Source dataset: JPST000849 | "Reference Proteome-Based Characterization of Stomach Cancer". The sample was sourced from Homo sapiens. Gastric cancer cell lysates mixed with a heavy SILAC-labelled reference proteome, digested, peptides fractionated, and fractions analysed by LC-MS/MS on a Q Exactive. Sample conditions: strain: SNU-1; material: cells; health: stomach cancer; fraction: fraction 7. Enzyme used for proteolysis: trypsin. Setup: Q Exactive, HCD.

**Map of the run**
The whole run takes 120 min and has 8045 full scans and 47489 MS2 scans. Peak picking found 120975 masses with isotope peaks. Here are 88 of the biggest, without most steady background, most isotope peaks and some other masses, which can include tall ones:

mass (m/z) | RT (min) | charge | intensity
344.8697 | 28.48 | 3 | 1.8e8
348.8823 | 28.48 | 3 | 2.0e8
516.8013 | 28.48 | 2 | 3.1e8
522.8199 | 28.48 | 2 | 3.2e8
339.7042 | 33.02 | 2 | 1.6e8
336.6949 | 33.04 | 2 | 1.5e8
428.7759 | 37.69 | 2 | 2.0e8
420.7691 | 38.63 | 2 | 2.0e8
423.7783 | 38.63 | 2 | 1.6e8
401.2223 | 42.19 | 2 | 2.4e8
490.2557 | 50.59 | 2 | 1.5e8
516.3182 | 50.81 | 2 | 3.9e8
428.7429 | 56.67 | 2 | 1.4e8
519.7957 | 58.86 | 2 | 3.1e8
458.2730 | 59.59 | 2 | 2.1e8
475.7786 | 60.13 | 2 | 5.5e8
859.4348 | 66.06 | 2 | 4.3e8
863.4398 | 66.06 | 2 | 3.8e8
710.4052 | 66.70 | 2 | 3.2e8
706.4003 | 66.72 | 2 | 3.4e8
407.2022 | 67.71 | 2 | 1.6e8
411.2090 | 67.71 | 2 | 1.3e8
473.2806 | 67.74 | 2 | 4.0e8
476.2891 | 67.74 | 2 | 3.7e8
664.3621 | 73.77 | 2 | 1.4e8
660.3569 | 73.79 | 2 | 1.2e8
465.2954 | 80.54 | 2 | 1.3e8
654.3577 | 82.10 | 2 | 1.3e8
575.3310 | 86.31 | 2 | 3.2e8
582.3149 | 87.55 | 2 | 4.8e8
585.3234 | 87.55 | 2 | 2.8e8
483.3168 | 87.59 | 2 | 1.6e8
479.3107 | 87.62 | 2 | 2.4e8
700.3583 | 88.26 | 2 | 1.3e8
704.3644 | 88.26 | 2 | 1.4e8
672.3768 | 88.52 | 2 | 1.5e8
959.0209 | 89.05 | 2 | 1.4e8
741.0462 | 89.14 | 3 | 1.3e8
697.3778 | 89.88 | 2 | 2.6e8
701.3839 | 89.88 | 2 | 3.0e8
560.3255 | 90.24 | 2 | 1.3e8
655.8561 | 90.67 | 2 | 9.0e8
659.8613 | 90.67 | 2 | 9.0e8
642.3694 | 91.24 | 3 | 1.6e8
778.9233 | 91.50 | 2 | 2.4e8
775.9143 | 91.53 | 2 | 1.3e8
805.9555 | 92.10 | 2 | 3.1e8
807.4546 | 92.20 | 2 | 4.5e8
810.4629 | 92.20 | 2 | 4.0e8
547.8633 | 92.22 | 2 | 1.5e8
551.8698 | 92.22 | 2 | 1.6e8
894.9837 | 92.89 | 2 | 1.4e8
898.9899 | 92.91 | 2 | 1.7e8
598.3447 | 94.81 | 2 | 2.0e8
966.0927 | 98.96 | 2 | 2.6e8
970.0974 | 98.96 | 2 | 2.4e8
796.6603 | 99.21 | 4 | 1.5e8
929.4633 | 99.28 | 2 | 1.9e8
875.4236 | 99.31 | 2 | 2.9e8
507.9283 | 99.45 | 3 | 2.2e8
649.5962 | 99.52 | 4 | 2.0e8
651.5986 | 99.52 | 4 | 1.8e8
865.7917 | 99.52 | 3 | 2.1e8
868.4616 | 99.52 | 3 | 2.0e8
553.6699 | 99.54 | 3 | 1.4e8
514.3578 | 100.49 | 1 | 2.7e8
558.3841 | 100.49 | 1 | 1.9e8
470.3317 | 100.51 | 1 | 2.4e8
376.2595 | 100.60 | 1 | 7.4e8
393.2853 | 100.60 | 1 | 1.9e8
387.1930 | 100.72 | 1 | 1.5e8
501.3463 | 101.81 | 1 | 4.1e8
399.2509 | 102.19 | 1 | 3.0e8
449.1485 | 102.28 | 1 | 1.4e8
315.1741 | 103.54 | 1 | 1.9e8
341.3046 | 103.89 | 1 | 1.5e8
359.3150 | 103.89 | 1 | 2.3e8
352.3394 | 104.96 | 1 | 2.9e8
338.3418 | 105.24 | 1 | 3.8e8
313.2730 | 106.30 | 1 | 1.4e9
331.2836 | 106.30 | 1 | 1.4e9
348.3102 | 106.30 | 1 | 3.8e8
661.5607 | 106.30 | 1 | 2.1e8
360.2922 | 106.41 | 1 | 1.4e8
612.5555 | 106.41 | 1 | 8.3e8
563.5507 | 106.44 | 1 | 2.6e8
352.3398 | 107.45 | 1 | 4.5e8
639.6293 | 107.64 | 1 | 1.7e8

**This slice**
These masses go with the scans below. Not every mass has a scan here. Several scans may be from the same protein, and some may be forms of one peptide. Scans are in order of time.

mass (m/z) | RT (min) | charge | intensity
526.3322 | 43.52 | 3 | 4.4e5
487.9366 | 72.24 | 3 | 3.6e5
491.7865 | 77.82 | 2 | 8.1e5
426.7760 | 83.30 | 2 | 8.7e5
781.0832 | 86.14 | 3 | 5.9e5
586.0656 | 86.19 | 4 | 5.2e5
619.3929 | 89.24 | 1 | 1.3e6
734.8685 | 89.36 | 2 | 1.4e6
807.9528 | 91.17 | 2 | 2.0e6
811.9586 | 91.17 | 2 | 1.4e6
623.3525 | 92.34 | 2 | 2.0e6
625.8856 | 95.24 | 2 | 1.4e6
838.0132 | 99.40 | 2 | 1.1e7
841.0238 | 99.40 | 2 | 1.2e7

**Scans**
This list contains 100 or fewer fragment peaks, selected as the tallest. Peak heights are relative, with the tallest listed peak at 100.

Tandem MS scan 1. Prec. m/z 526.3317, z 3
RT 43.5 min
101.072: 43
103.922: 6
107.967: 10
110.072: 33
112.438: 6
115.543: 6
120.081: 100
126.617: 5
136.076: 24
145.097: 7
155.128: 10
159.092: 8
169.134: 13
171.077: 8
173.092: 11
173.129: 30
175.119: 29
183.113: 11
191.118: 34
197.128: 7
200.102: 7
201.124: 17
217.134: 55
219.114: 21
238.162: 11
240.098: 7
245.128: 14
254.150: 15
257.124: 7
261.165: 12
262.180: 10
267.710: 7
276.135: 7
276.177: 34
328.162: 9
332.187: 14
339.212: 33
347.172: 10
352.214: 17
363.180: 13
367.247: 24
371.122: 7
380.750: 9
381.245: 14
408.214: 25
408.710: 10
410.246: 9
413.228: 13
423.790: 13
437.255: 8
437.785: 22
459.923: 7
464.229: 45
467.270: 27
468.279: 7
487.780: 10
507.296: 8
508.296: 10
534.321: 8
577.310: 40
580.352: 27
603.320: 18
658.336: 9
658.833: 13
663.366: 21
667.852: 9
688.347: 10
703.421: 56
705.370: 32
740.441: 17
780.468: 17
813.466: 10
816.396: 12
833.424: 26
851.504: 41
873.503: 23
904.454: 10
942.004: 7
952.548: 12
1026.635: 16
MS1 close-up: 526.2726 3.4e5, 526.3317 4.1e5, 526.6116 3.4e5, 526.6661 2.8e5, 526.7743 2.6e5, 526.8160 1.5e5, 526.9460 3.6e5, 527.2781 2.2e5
Best match: not identified

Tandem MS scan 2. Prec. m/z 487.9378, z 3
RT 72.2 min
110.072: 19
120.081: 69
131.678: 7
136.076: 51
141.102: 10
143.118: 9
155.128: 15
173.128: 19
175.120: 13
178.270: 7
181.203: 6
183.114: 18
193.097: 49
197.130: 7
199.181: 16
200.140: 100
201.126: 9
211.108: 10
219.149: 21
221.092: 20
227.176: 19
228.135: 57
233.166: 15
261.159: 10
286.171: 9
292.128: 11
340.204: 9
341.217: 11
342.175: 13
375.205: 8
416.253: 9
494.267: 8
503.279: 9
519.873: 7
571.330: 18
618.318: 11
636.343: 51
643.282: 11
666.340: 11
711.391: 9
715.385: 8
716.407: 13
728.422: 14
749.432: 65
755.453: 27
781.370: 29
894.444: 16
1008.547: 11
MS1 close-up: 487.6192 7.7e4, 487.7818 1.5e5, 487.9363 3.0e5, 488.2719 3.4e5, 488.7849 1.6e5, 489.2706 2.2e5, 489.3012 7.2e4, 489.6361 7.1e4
Best match: INLNLIYDHNPK[Label:13C(6)15N(2)] 0.99
Protein: Elongator complex protein 1 (ELP1, O95163)
Annotation:
155.128	y1
503.279	y4
618.318	y5
781.370	y6
894.444	y7
228.135	b2
341.217	b3
666.340	y11-NH3^2+
211.108	b2-NH3
200.140	a2
342.175	int(NLN)
110.072	imm H
136.076	imm Y

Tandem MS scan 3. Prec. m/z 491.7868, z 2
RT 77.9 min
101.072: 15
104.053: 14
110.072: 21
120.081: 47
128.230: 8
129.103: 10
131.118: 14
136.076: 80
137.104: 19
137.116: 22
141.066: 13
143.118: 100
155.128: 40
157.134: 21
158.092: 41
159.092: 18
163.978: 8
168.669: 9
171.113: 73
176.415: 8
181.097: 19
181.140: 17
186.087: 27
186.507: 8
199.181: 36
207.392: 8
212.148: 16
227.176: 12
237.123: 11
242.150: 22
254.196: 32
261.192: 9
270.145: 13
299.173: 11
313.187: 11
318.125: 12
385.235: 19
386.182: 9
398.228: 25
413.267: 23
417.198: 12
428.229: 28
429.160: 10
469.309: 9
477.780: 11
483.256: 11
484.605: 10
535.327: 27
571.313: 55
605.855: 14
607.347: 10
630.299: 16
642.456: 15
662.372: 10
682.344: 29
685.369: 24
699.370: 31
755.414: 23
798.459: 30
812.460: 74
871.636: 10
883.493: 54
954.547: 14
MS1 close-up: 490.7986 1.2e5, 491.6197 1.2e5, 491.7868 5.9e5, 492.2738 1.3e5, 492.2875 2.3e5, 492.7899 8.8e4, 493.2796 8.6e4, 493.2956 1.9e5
Best match: VALQWMVK[Label:13C(6)15N(2)] 0.99
Protein: Symplekin (SYMPK, Q92797)
Annotation:
155.128	y1
254.196	y2
385.235	y3
571.313	y4
699.370	y5
812.460	y6
883.493	y7
171.113	b2
137.116	y1-H2O
682.344	y5-NH3
143.118	a2
313.187	int(ALQ)
417.198	int(WMV)
428.229	int(LQW)
101.072	imm Q
104.053	imm M
159.092	imm W

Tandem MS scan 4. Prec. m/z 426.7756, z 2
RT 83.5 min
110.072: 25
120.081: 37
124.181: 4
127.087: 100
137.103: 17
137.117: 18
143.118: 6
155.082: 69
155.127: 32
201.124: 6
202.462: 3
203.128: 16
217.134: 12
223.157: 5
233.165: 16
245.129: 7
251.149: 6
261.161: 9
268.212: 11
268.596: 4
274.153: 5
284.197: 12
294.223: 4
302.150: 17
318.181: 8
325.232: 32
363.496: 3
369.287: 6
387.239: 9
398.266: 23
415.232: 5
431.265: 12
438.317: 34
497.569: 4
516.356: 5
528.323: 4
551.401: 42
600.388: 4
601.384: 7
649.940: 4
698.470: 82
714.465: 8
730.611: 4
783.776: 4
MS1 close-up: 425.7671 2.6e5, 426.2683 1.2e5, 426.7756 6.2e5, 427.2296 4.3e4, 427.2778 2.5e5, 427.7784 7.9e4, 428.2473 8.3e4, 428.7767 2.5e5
Best match: GPFLLGIK[Label:13C(6)15N(2)] 0.99
Protein: Cytoplasmic aconitate hydratase (ACO1, P21399)
Annotation:
155.127	y1
268.212	y2
325.232	y3
438.317	y4
551.401	y5
698.470	y6
398.266	y7^2+
155.082	b2
302.150	b3
415.232	b4
528.323	b5
137.117	y1-H2O
127.087	a2
274.153	a3
387.239	a4
217.134	int(PF-CO)
233.165	int(FL-CO)
245.129	int(PF)
261.161	int(FL)
284.197	int(LLG)
431.265	int(FLLG)
120.081	imm F

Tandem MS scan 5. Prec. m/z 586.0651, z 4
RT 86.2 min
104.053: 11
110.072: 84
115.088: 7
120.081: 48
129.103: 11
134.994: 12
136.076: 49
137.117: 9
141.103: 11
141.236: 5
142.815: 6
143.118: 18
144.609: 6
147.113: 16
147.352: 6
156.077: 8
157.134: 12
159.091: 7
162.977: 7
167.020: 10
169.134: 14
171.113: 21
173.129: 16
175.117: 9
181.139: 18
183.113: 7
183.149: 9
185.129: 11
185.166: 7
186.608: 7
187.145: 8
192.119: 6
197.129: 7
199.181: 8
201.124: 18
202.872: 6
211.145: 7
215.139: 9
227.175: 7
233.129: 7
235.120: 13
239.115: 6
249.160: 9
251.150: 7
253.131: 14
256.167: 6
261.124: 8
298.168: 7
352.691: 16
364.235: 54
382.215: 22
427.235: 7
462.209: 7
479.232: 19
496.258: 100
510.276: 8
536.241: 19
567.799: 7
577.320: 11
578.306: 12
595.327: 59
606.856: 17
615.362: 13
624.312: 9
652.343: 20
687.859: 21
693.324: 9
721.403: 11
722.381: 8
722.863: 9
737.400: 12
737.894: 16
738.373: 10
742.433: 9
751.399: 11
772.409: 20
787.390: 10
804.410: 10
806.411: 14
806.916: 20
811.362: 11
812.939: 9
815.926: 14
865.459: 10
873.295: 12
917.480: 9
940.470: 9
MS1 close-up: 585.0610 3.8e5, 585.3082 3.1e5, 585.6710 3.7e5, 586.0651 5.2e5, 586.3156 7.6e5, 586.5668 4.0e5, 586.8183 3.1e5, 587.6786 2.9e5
Best match: LIHPTENITFHAVSSVVNNSR[Label:13C(6)] 0.99
Protein: Abasic site processing protein HMCES (HMCES, Q96FZ2)
Annotation:
181.139	y1
382.215	y3
496.258	y4
595.327	y5
298.168	y5^2+
227.175	b2
364.235	b3
510.276	b9^2+
652.343	b11^2+
687.859	b12^2+
737.400	b13^2+
479.232	y4-NH3
577.320	y5-H2O
578.306	y5-NH3
772.409	b14-NH3^2+
815.926	b15-NH3^2+
865.459	b16-NH3^2+
199.181	a2
143.118	int(AV-CO)
171.113	int(AV)
187.145	int(IT-CO)
197.129	int(IT-H2O)
215.139	int(IT)
235.120	int(HP)
251.150	int(IH)
110.072	imm H
120.081	imm F

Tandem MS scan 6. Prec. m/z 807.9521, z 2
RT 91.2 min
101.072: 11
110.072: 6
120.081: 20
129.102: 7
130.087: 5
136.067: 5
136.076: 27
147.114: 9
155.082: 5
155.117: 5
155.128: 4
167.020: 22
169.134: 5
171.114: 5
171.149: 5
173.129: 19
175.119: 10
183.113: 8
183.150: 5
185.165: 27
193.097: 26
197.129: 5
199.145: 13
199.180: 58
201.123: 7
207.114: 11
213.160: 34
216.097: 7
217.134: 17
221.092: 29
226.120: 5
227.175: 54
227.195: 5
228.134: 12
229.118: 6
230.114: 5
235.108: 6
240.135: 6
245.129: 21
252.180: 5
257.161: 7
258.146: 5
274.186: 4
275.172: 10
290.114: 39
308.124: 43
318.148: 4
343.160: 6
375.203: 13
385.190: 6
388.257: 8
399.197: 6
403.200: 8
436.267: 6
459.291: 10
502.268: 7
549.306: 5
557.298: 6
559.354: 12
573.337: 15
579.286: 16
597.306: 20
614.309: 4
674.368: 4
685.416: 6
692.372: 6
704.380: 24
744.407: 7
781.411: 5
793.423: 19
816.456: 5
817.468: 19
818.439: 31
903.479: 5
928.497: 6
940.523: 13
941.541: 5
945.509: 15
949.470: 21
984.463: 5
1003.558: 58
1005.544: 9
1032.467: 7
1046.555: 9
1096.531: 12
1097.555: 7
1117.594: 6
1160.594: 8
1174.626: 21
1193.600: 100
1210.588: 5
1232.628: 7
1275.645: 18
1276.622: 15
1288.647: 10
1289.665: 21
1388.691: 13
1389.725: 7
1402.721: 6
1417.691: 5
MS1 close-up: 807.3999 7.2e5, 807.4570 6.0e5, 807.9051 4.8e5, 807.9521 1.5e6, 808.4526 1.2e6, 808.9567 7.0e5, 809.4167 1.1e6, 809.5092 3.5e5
Best match: LLLDNTQIMNALQK 0.99
Protein: Origin recognition complex subunit 4 (ORC4, O43929)
Annotation:
147.114	y1
275.172	y2
388.257	y3
459.291	y4
573.337	y5
704.380	y6
817.468	y7
945.509	y8
1046.555	y9
1160.594	y10
1275.645	y11
227.175	b2
129.102	y1-H2O
130.087	y1-NH3
257.161	y2-H2O
258.146	y2-NH3
928.497	y8-NH3
781.411	b7-NH3
199.180	a2
343.160	int(LDN)
101.072	imm Q
Probable second peptide in the scan: GYSIPFMGSDVSVVR [z=2] - y1 175.119, b2 221.092, y2 274.186, b3 308.124, y5 559.354, y8 818.439, y11 1193.600

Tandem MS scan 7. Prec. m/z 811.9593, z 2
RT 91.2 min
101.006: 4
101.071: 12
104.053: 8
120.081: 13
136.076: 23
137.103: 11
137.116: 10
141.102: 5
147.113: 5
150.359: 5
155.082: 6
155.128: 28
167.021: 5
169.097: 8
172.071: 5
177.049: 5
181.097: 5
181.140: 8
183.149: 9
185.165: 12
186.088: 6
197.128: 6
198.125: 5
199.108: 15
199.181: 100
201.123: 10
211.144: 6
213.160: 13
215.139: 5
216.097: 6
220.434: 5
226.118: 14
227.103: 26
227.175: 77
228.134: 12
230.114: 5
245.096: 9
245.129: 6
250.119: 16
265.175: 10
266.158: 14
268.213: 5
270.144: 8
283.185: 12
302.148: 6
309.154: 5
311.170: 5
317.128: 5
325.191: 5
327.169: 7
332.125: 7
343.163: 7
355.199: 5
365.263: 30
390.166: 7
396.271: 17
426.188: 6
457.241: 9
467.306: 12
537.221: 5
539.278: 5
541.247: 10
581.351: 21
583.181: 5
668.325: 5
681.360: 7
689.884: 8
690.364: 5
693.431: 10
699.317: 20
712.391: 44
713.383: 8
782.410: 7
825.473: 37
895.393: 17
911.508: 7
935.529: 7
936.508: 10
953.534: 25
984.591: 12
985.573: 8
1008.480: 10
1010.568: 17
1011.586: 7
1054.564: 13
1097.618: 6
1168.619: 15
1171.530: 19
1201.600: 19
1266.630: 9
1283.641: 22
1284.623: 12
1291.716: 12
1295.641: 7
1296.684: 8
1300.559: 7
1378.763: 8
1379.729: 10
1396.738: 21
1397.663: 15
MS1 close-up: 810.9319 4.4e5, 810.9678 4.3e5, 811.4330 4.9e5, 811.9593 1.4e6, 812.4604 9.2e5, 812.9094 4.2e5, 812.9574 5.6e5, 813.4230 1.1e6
Compared with scan 6, the neutral mass is about 8.01 Da heavier. Shared peaks include scan 6's b2. Moved by the same mass: scan 6's y1 to 155.128, y2 to 283.185, y3 to 396.271, y4 to 467.306, y5 to 581.351.
Best match: LLLDNTQIMNALQK[Label:13C(6)15N(2)] 0.99
Protein: Origin recognition complex subunit 4 (ORC4, O43929)
Annotation:
155.128	y1
283.185	y2
396.271	y3
467.306	y4
581.351	y5
712.391	y6
825.473	y7
953.534	y8
1168.619	y10
1283.641	y11
1396.738	y12
227.175	b2
911.508	b8
137.116	y1-H2O
265.175	y2-H2O
266.158	y2-NH3
936.508	y8-NH3
1266.630	y11-NH3
690.364	y12-NH3^2+
199.181	a2
186.088	int(NA)
216.097	int(NT)
230.114	int(TQ)
317.128	int(MNA)
343.163	int(LDN)
457.241	int(NTQI)
101.071	imm Q
104.053	imm M

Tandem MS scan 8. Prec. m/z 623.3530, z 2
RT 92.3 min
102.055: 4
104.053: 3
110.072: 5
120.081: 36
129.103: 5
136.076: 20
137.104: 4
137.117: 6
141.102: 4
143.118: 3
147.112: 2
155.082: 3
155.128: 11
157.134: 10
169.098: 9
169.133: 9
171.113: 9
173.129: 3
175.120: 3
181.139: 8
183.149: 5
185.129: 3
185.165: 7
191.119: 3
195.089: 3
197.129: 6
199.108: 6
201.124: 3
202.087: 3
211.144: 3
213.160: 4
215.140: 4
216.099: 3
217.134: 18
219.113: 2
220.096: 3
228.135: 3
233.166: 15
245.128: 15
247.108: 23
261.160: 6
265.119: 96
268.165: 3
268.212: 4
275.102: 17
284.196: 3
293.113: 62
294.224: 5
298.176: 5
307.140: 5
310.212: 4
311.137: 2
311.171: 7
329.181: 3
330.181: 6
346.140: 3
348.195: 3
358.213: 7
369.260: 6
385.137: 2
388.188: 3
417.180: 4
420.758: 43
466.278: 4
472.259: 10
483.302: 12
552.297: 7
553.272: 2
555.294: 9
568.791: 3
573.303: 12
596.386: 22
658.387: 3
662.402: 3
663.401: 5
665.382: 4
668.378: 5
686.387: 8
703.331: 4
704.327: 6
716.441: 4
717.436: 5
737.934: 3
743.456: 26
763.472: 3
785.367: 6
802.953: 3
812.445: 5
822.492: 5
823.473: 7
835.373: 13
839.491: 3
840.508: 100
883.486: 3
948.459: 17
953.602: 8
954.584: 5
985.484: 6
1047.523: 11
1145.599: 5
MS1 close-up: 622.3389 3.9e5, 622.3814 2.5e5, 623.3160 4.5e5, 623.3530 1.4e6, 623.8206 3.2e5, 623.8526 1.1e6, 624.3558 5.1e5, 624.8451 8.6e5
Best match: EYLPFLNTLK[Label:13C(6)15N(2)] 0.99
Protein: Elongator complex protein 1 (ELP1, O95163)
Annotation:
155.128	y1
268.212	y2
369.260	y3
483.302	y4
596.386	y5
743.456	y6
840.508	y7
420.758	y7^2+
953.602	y8
293.113	b2
137.117	y1-H2O
466.278	y4-NH3
822.492	y7-H2O
275.102	b2-H2O
388.188	b3-H2O
102.055	a1
265.119	a2
183.149	int(LP-CO)
197.129	int(TL-H2O)
211.144	int(LP)
215.140	int(TL)
216.099	int(NT)
217.134	int(PF-CO)
228.135	int(LN)
233.166	int(FL-CO)
245.128	int(PF)
261.160	int(FL)
311.171	int(LNT-H2O)
329.181	int(LNT)
358.213	int(LPF)
472.259	int(PFLN)
573.303	int(PFLNT)
686.387	int(PFLNTL)
120.081	imm F
136.076	imm Y

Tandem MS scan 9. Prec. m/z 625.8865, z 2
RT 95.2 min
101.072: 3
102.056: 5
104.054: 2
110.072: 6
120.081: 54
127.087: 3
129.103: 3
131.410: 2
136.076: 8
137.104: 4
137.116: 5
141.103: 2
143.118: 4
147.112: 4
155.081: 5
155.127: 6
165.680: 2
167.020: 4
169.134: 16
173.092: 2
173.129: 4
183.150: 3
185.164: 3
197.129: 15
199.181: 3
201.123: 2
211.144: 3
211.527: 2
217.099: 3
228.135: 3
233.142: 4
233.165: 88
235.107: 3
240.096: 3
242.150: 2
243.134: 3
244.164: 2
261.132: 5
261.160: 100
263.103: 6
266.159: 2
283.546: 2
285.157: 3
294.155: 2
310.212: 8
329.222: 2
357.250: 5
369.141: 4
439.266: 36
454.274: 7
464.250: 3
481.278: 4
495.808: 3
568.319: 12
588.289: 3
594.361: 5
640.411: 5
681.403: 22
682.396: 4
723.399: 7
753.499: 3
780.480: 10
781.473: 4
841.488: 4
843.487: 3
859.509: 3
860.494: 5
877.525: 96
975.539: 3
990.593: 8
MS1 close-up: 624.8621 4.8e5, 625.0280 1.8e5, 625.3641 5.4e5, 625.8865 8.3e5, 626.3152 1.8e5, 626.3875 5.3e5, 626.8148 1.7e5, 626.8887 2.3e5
Best match: FLIPVLNGLEK[Label:13C(6)15N(2)] 0.99
Protein: Symplekin (SYMPK, Q92797)
Annotation:
155.127	y1
454.274	y4
568.319	y5
681.403	y6
877.525	y8
439.266	y8^2+
495.808	y9^2+
261.160	b2
137.116	y1-H2O
266.159	y2-H2O
859.509	y8-H2O
860.494	y8-NH3
233.165	a2
169.134	int(PV-CO)
183.150	int(IP-CO)
197.129	int(PV)
211.144	int(IP)
228.135	int(LN)
243.134	int(LE)
285.157	int(LNG)
310.212	int(IPV)
481.278	int(PVLNG)
594.361	int(PVLNGL)
102.056	imm E
120.081	imm F

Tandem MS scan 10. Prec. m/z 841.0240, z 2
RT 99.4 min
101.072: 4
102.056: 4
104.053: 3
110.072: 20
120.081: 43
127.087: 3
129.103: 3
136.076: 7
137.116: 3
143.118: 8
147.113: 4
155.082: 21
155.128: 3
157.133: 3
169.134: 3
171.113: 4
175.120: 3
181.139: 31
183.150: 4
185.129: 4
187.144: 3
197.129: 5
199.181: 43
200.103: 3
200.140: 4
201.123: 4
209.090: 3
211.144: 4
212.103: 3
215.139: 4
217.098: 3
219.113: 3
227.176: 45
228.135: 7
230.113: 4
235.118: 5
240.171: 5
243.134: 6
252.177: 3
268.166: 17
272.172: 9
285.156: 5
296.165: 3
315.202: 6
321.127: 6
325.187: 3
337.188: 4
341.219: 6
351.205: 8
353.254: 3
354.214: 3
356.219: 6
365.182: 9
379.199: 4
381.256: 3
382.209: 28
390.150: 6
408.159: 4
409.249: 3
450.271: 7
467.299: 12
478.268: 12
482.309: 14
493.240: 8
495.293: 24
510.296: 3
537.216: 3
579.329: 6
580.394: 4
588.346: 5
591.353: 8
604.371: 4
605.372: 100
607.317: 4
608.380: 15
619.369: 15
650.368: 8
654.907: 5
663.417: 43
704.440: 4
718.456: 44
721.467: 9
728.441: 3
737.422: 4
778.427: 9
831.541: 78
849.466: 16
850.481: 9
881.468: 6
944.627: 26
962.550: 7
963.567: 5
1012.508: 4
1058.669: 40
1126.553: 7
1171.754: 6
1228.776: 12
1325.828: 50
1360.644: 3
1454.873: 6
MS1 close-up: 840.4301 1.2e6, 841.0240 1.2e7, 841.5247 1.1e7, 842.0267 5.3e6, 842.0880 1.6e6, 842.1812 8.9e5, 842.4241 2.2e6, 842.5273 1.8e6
Best match: ILEPGLNILIPVLDR[Label:13C(6)] 0.99
Protein: Stomatin-like protein 2, mitochondrial (STOML2, Q9UJZ1)
Annotation:
181.139	y1
296.165	y2
409.249	y3
605.372	y5
718.456	y6
831.541	y7
944.627	y8
1058.669	y9
1171.754	y10
1228.776	y11
1325.828	y12
663.417	y12^2+
1454.873	y13
227.176	b2
356.219	b3
510.296	b5
737.422	b7
588.346	y5-NH3
654.907	y12-NH3^2+
199.181	a2
127.087	int(PG-CO)
143.118	int(GL-CO)
155.082	int(PG)
169.134	int(PV-CO)
171.113	int(GL)
183.150	int(IP-CO)
197.129	int(PV)
200.140	int(LN-CO)
211.144	int(IP)
215.139	int(LE-CO)
228.135	int(LN)
243.134	int(LE)
268.166	int(PGL)
285.156	int(GLN)
341.219	int(LNI)
382.209	int(PGLN)
495.293	int(PGLNI)
608.380	int(PGLNIL)
102.056	imm E

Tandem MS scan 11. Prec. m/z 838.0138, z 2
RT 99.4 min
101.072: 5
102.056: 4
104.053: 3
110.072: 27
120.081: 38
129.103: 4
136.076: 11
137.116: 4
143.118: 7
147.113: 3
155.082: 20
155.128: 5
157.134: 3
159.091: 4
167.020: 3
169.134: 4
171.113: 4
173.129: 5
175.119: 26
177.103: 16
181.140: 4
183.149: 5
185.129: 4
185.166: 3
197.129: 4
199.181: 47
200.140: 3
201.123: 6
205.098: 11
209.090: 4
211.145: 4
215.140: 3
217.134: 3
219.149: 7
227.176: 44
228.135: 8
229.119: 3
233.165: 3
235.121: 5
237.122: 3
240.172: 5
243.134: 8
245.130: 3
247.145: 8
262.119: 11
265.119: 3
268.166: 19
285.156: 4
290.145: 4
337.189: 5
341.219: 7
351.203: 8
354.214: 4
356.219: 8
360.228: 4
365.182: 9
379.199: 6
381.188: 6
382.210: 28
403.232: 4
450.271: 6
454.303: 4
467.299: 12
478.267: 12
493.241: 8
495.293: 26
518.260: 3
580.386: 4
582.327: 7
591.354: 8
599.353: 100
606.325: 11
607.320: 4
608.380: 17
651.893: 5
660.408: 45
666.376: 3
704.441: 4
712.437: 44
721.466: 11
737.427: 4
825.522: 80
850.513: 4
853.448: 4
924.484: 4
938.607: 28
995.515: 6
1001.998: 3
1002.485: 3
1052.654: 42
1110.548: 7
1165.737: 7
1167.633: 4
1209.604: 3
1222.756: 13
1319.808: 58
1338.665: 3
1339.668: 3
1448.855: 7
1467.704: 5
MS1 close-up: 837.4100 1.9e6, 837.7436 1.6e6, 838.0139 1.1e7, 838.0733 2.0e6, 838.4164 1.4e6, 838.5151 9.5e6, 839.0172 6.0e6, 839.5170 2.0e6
Relative to scan 10, this peptide measures about 6.02 Da lighter. The peaks in common include that scan's b2, b3 and b7. Shifted by that mass: scan 10's y1 to 175.119, y2 to 290.145, y3 to 403.232, y5 to 599.353, y6 to 712.437.
Best match: ILEPGLNILIPVLDR 0.99
Protein: Stomatin-like protein 2, mitochondrial (STOML2, Q9UJZ1)
Annotation:
175.119	y1
290.145	y2
403.232	y3
599.353	y5
712.437	y6
825.522	y7
938.607	y8
1052.654	y9
1165.737	y10
1222.756	y11
1319.808	y12
660.408	y12^2+
1448.855	y13
227.176	b2
356.219	b3
737.427	b7
850.513	b8
582.327	y5-NH3
651.893	y12-NH3^2+
199.181	a2
143.118	int(GL-CO)
155.082	int(PG)
169.134	int(PV-CO)
171.113	int(GL)
183.149	int(IP-CO)
197.129	int(PV)
200.140	int(LN-CO)
201.123	int(LD-CO)
211.145	int(IP)
215.140	int(LE-CO)
228.135	int(LN)
229.119	int(LD)
243.134	int(LE)
268.166	int(PGL)
285.156	int(GLN)
341.219	int(LNI)
382.210	int(PGLN)
454.303	int(LNIL)
495.293	int(PGLNI)
608.380	int(PGLNIL)
102.056	imm E

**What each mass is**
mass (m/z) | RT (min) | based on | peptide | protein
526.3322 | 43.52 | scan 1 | not assigned | -
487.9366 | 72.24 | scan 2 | INLNLIYDHNPK[Label:13C(6)15N(2)] | ELP1
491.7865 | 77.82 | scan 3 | VALQWMVK[Label:13C(6)15N(2)] | SYMPK
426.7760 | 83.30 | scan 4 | GPFLLGIK[Label:13C(6)15N(2)] | ACO1
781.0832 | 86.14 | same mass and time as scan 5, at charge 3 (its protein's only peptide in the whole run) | LIHPTENITFHAVSSVVNNSR[Label:13C(6)] | HMCES (rests on one peptide)
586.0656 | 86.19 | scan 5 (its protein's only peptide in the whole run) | LIHPTENITFHAVSSVVNNSR[Label:13C(6)] | HMCES (rests on one peptide)
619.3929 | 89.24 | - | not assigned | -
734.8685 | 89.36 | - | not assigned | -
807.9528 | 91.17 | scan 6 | LLLDNTQIMNALQK | ORC4
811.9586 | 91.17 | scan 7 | LLLDNTQIMNALQK[Label:13C(6)15N(2)] | ORC4
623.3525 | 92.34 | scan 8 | EYLPFLNTLK[Label:13C(6)15N(2)] | ELP1
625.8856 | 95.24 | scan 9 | FLIPVLNGLEK[Label:13C(6)15N(2)] | SYMPK
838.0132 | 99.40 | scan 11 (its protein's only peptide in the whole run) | ILEPGLNILIPVLDR | STOML2 (rests on one peptide)
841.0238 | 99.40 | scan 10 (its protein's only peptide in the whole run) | ILEPGLNILIPVLDR[Label:13C(6)] | STOML2 (rests on one peptide)

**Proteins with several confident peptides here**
- Scans 2 and 8: 2 peptides of Elongator complex protein 1 (ELP1, O95163). These scans cover residues 750-761 and 916-925 of its 1332 residues.
- Scans 3 and 9: 2 peptides of Symplekin (SYMPK, Q92797). These scans cover residues 139-146 and 890-900 of its 1274 residues.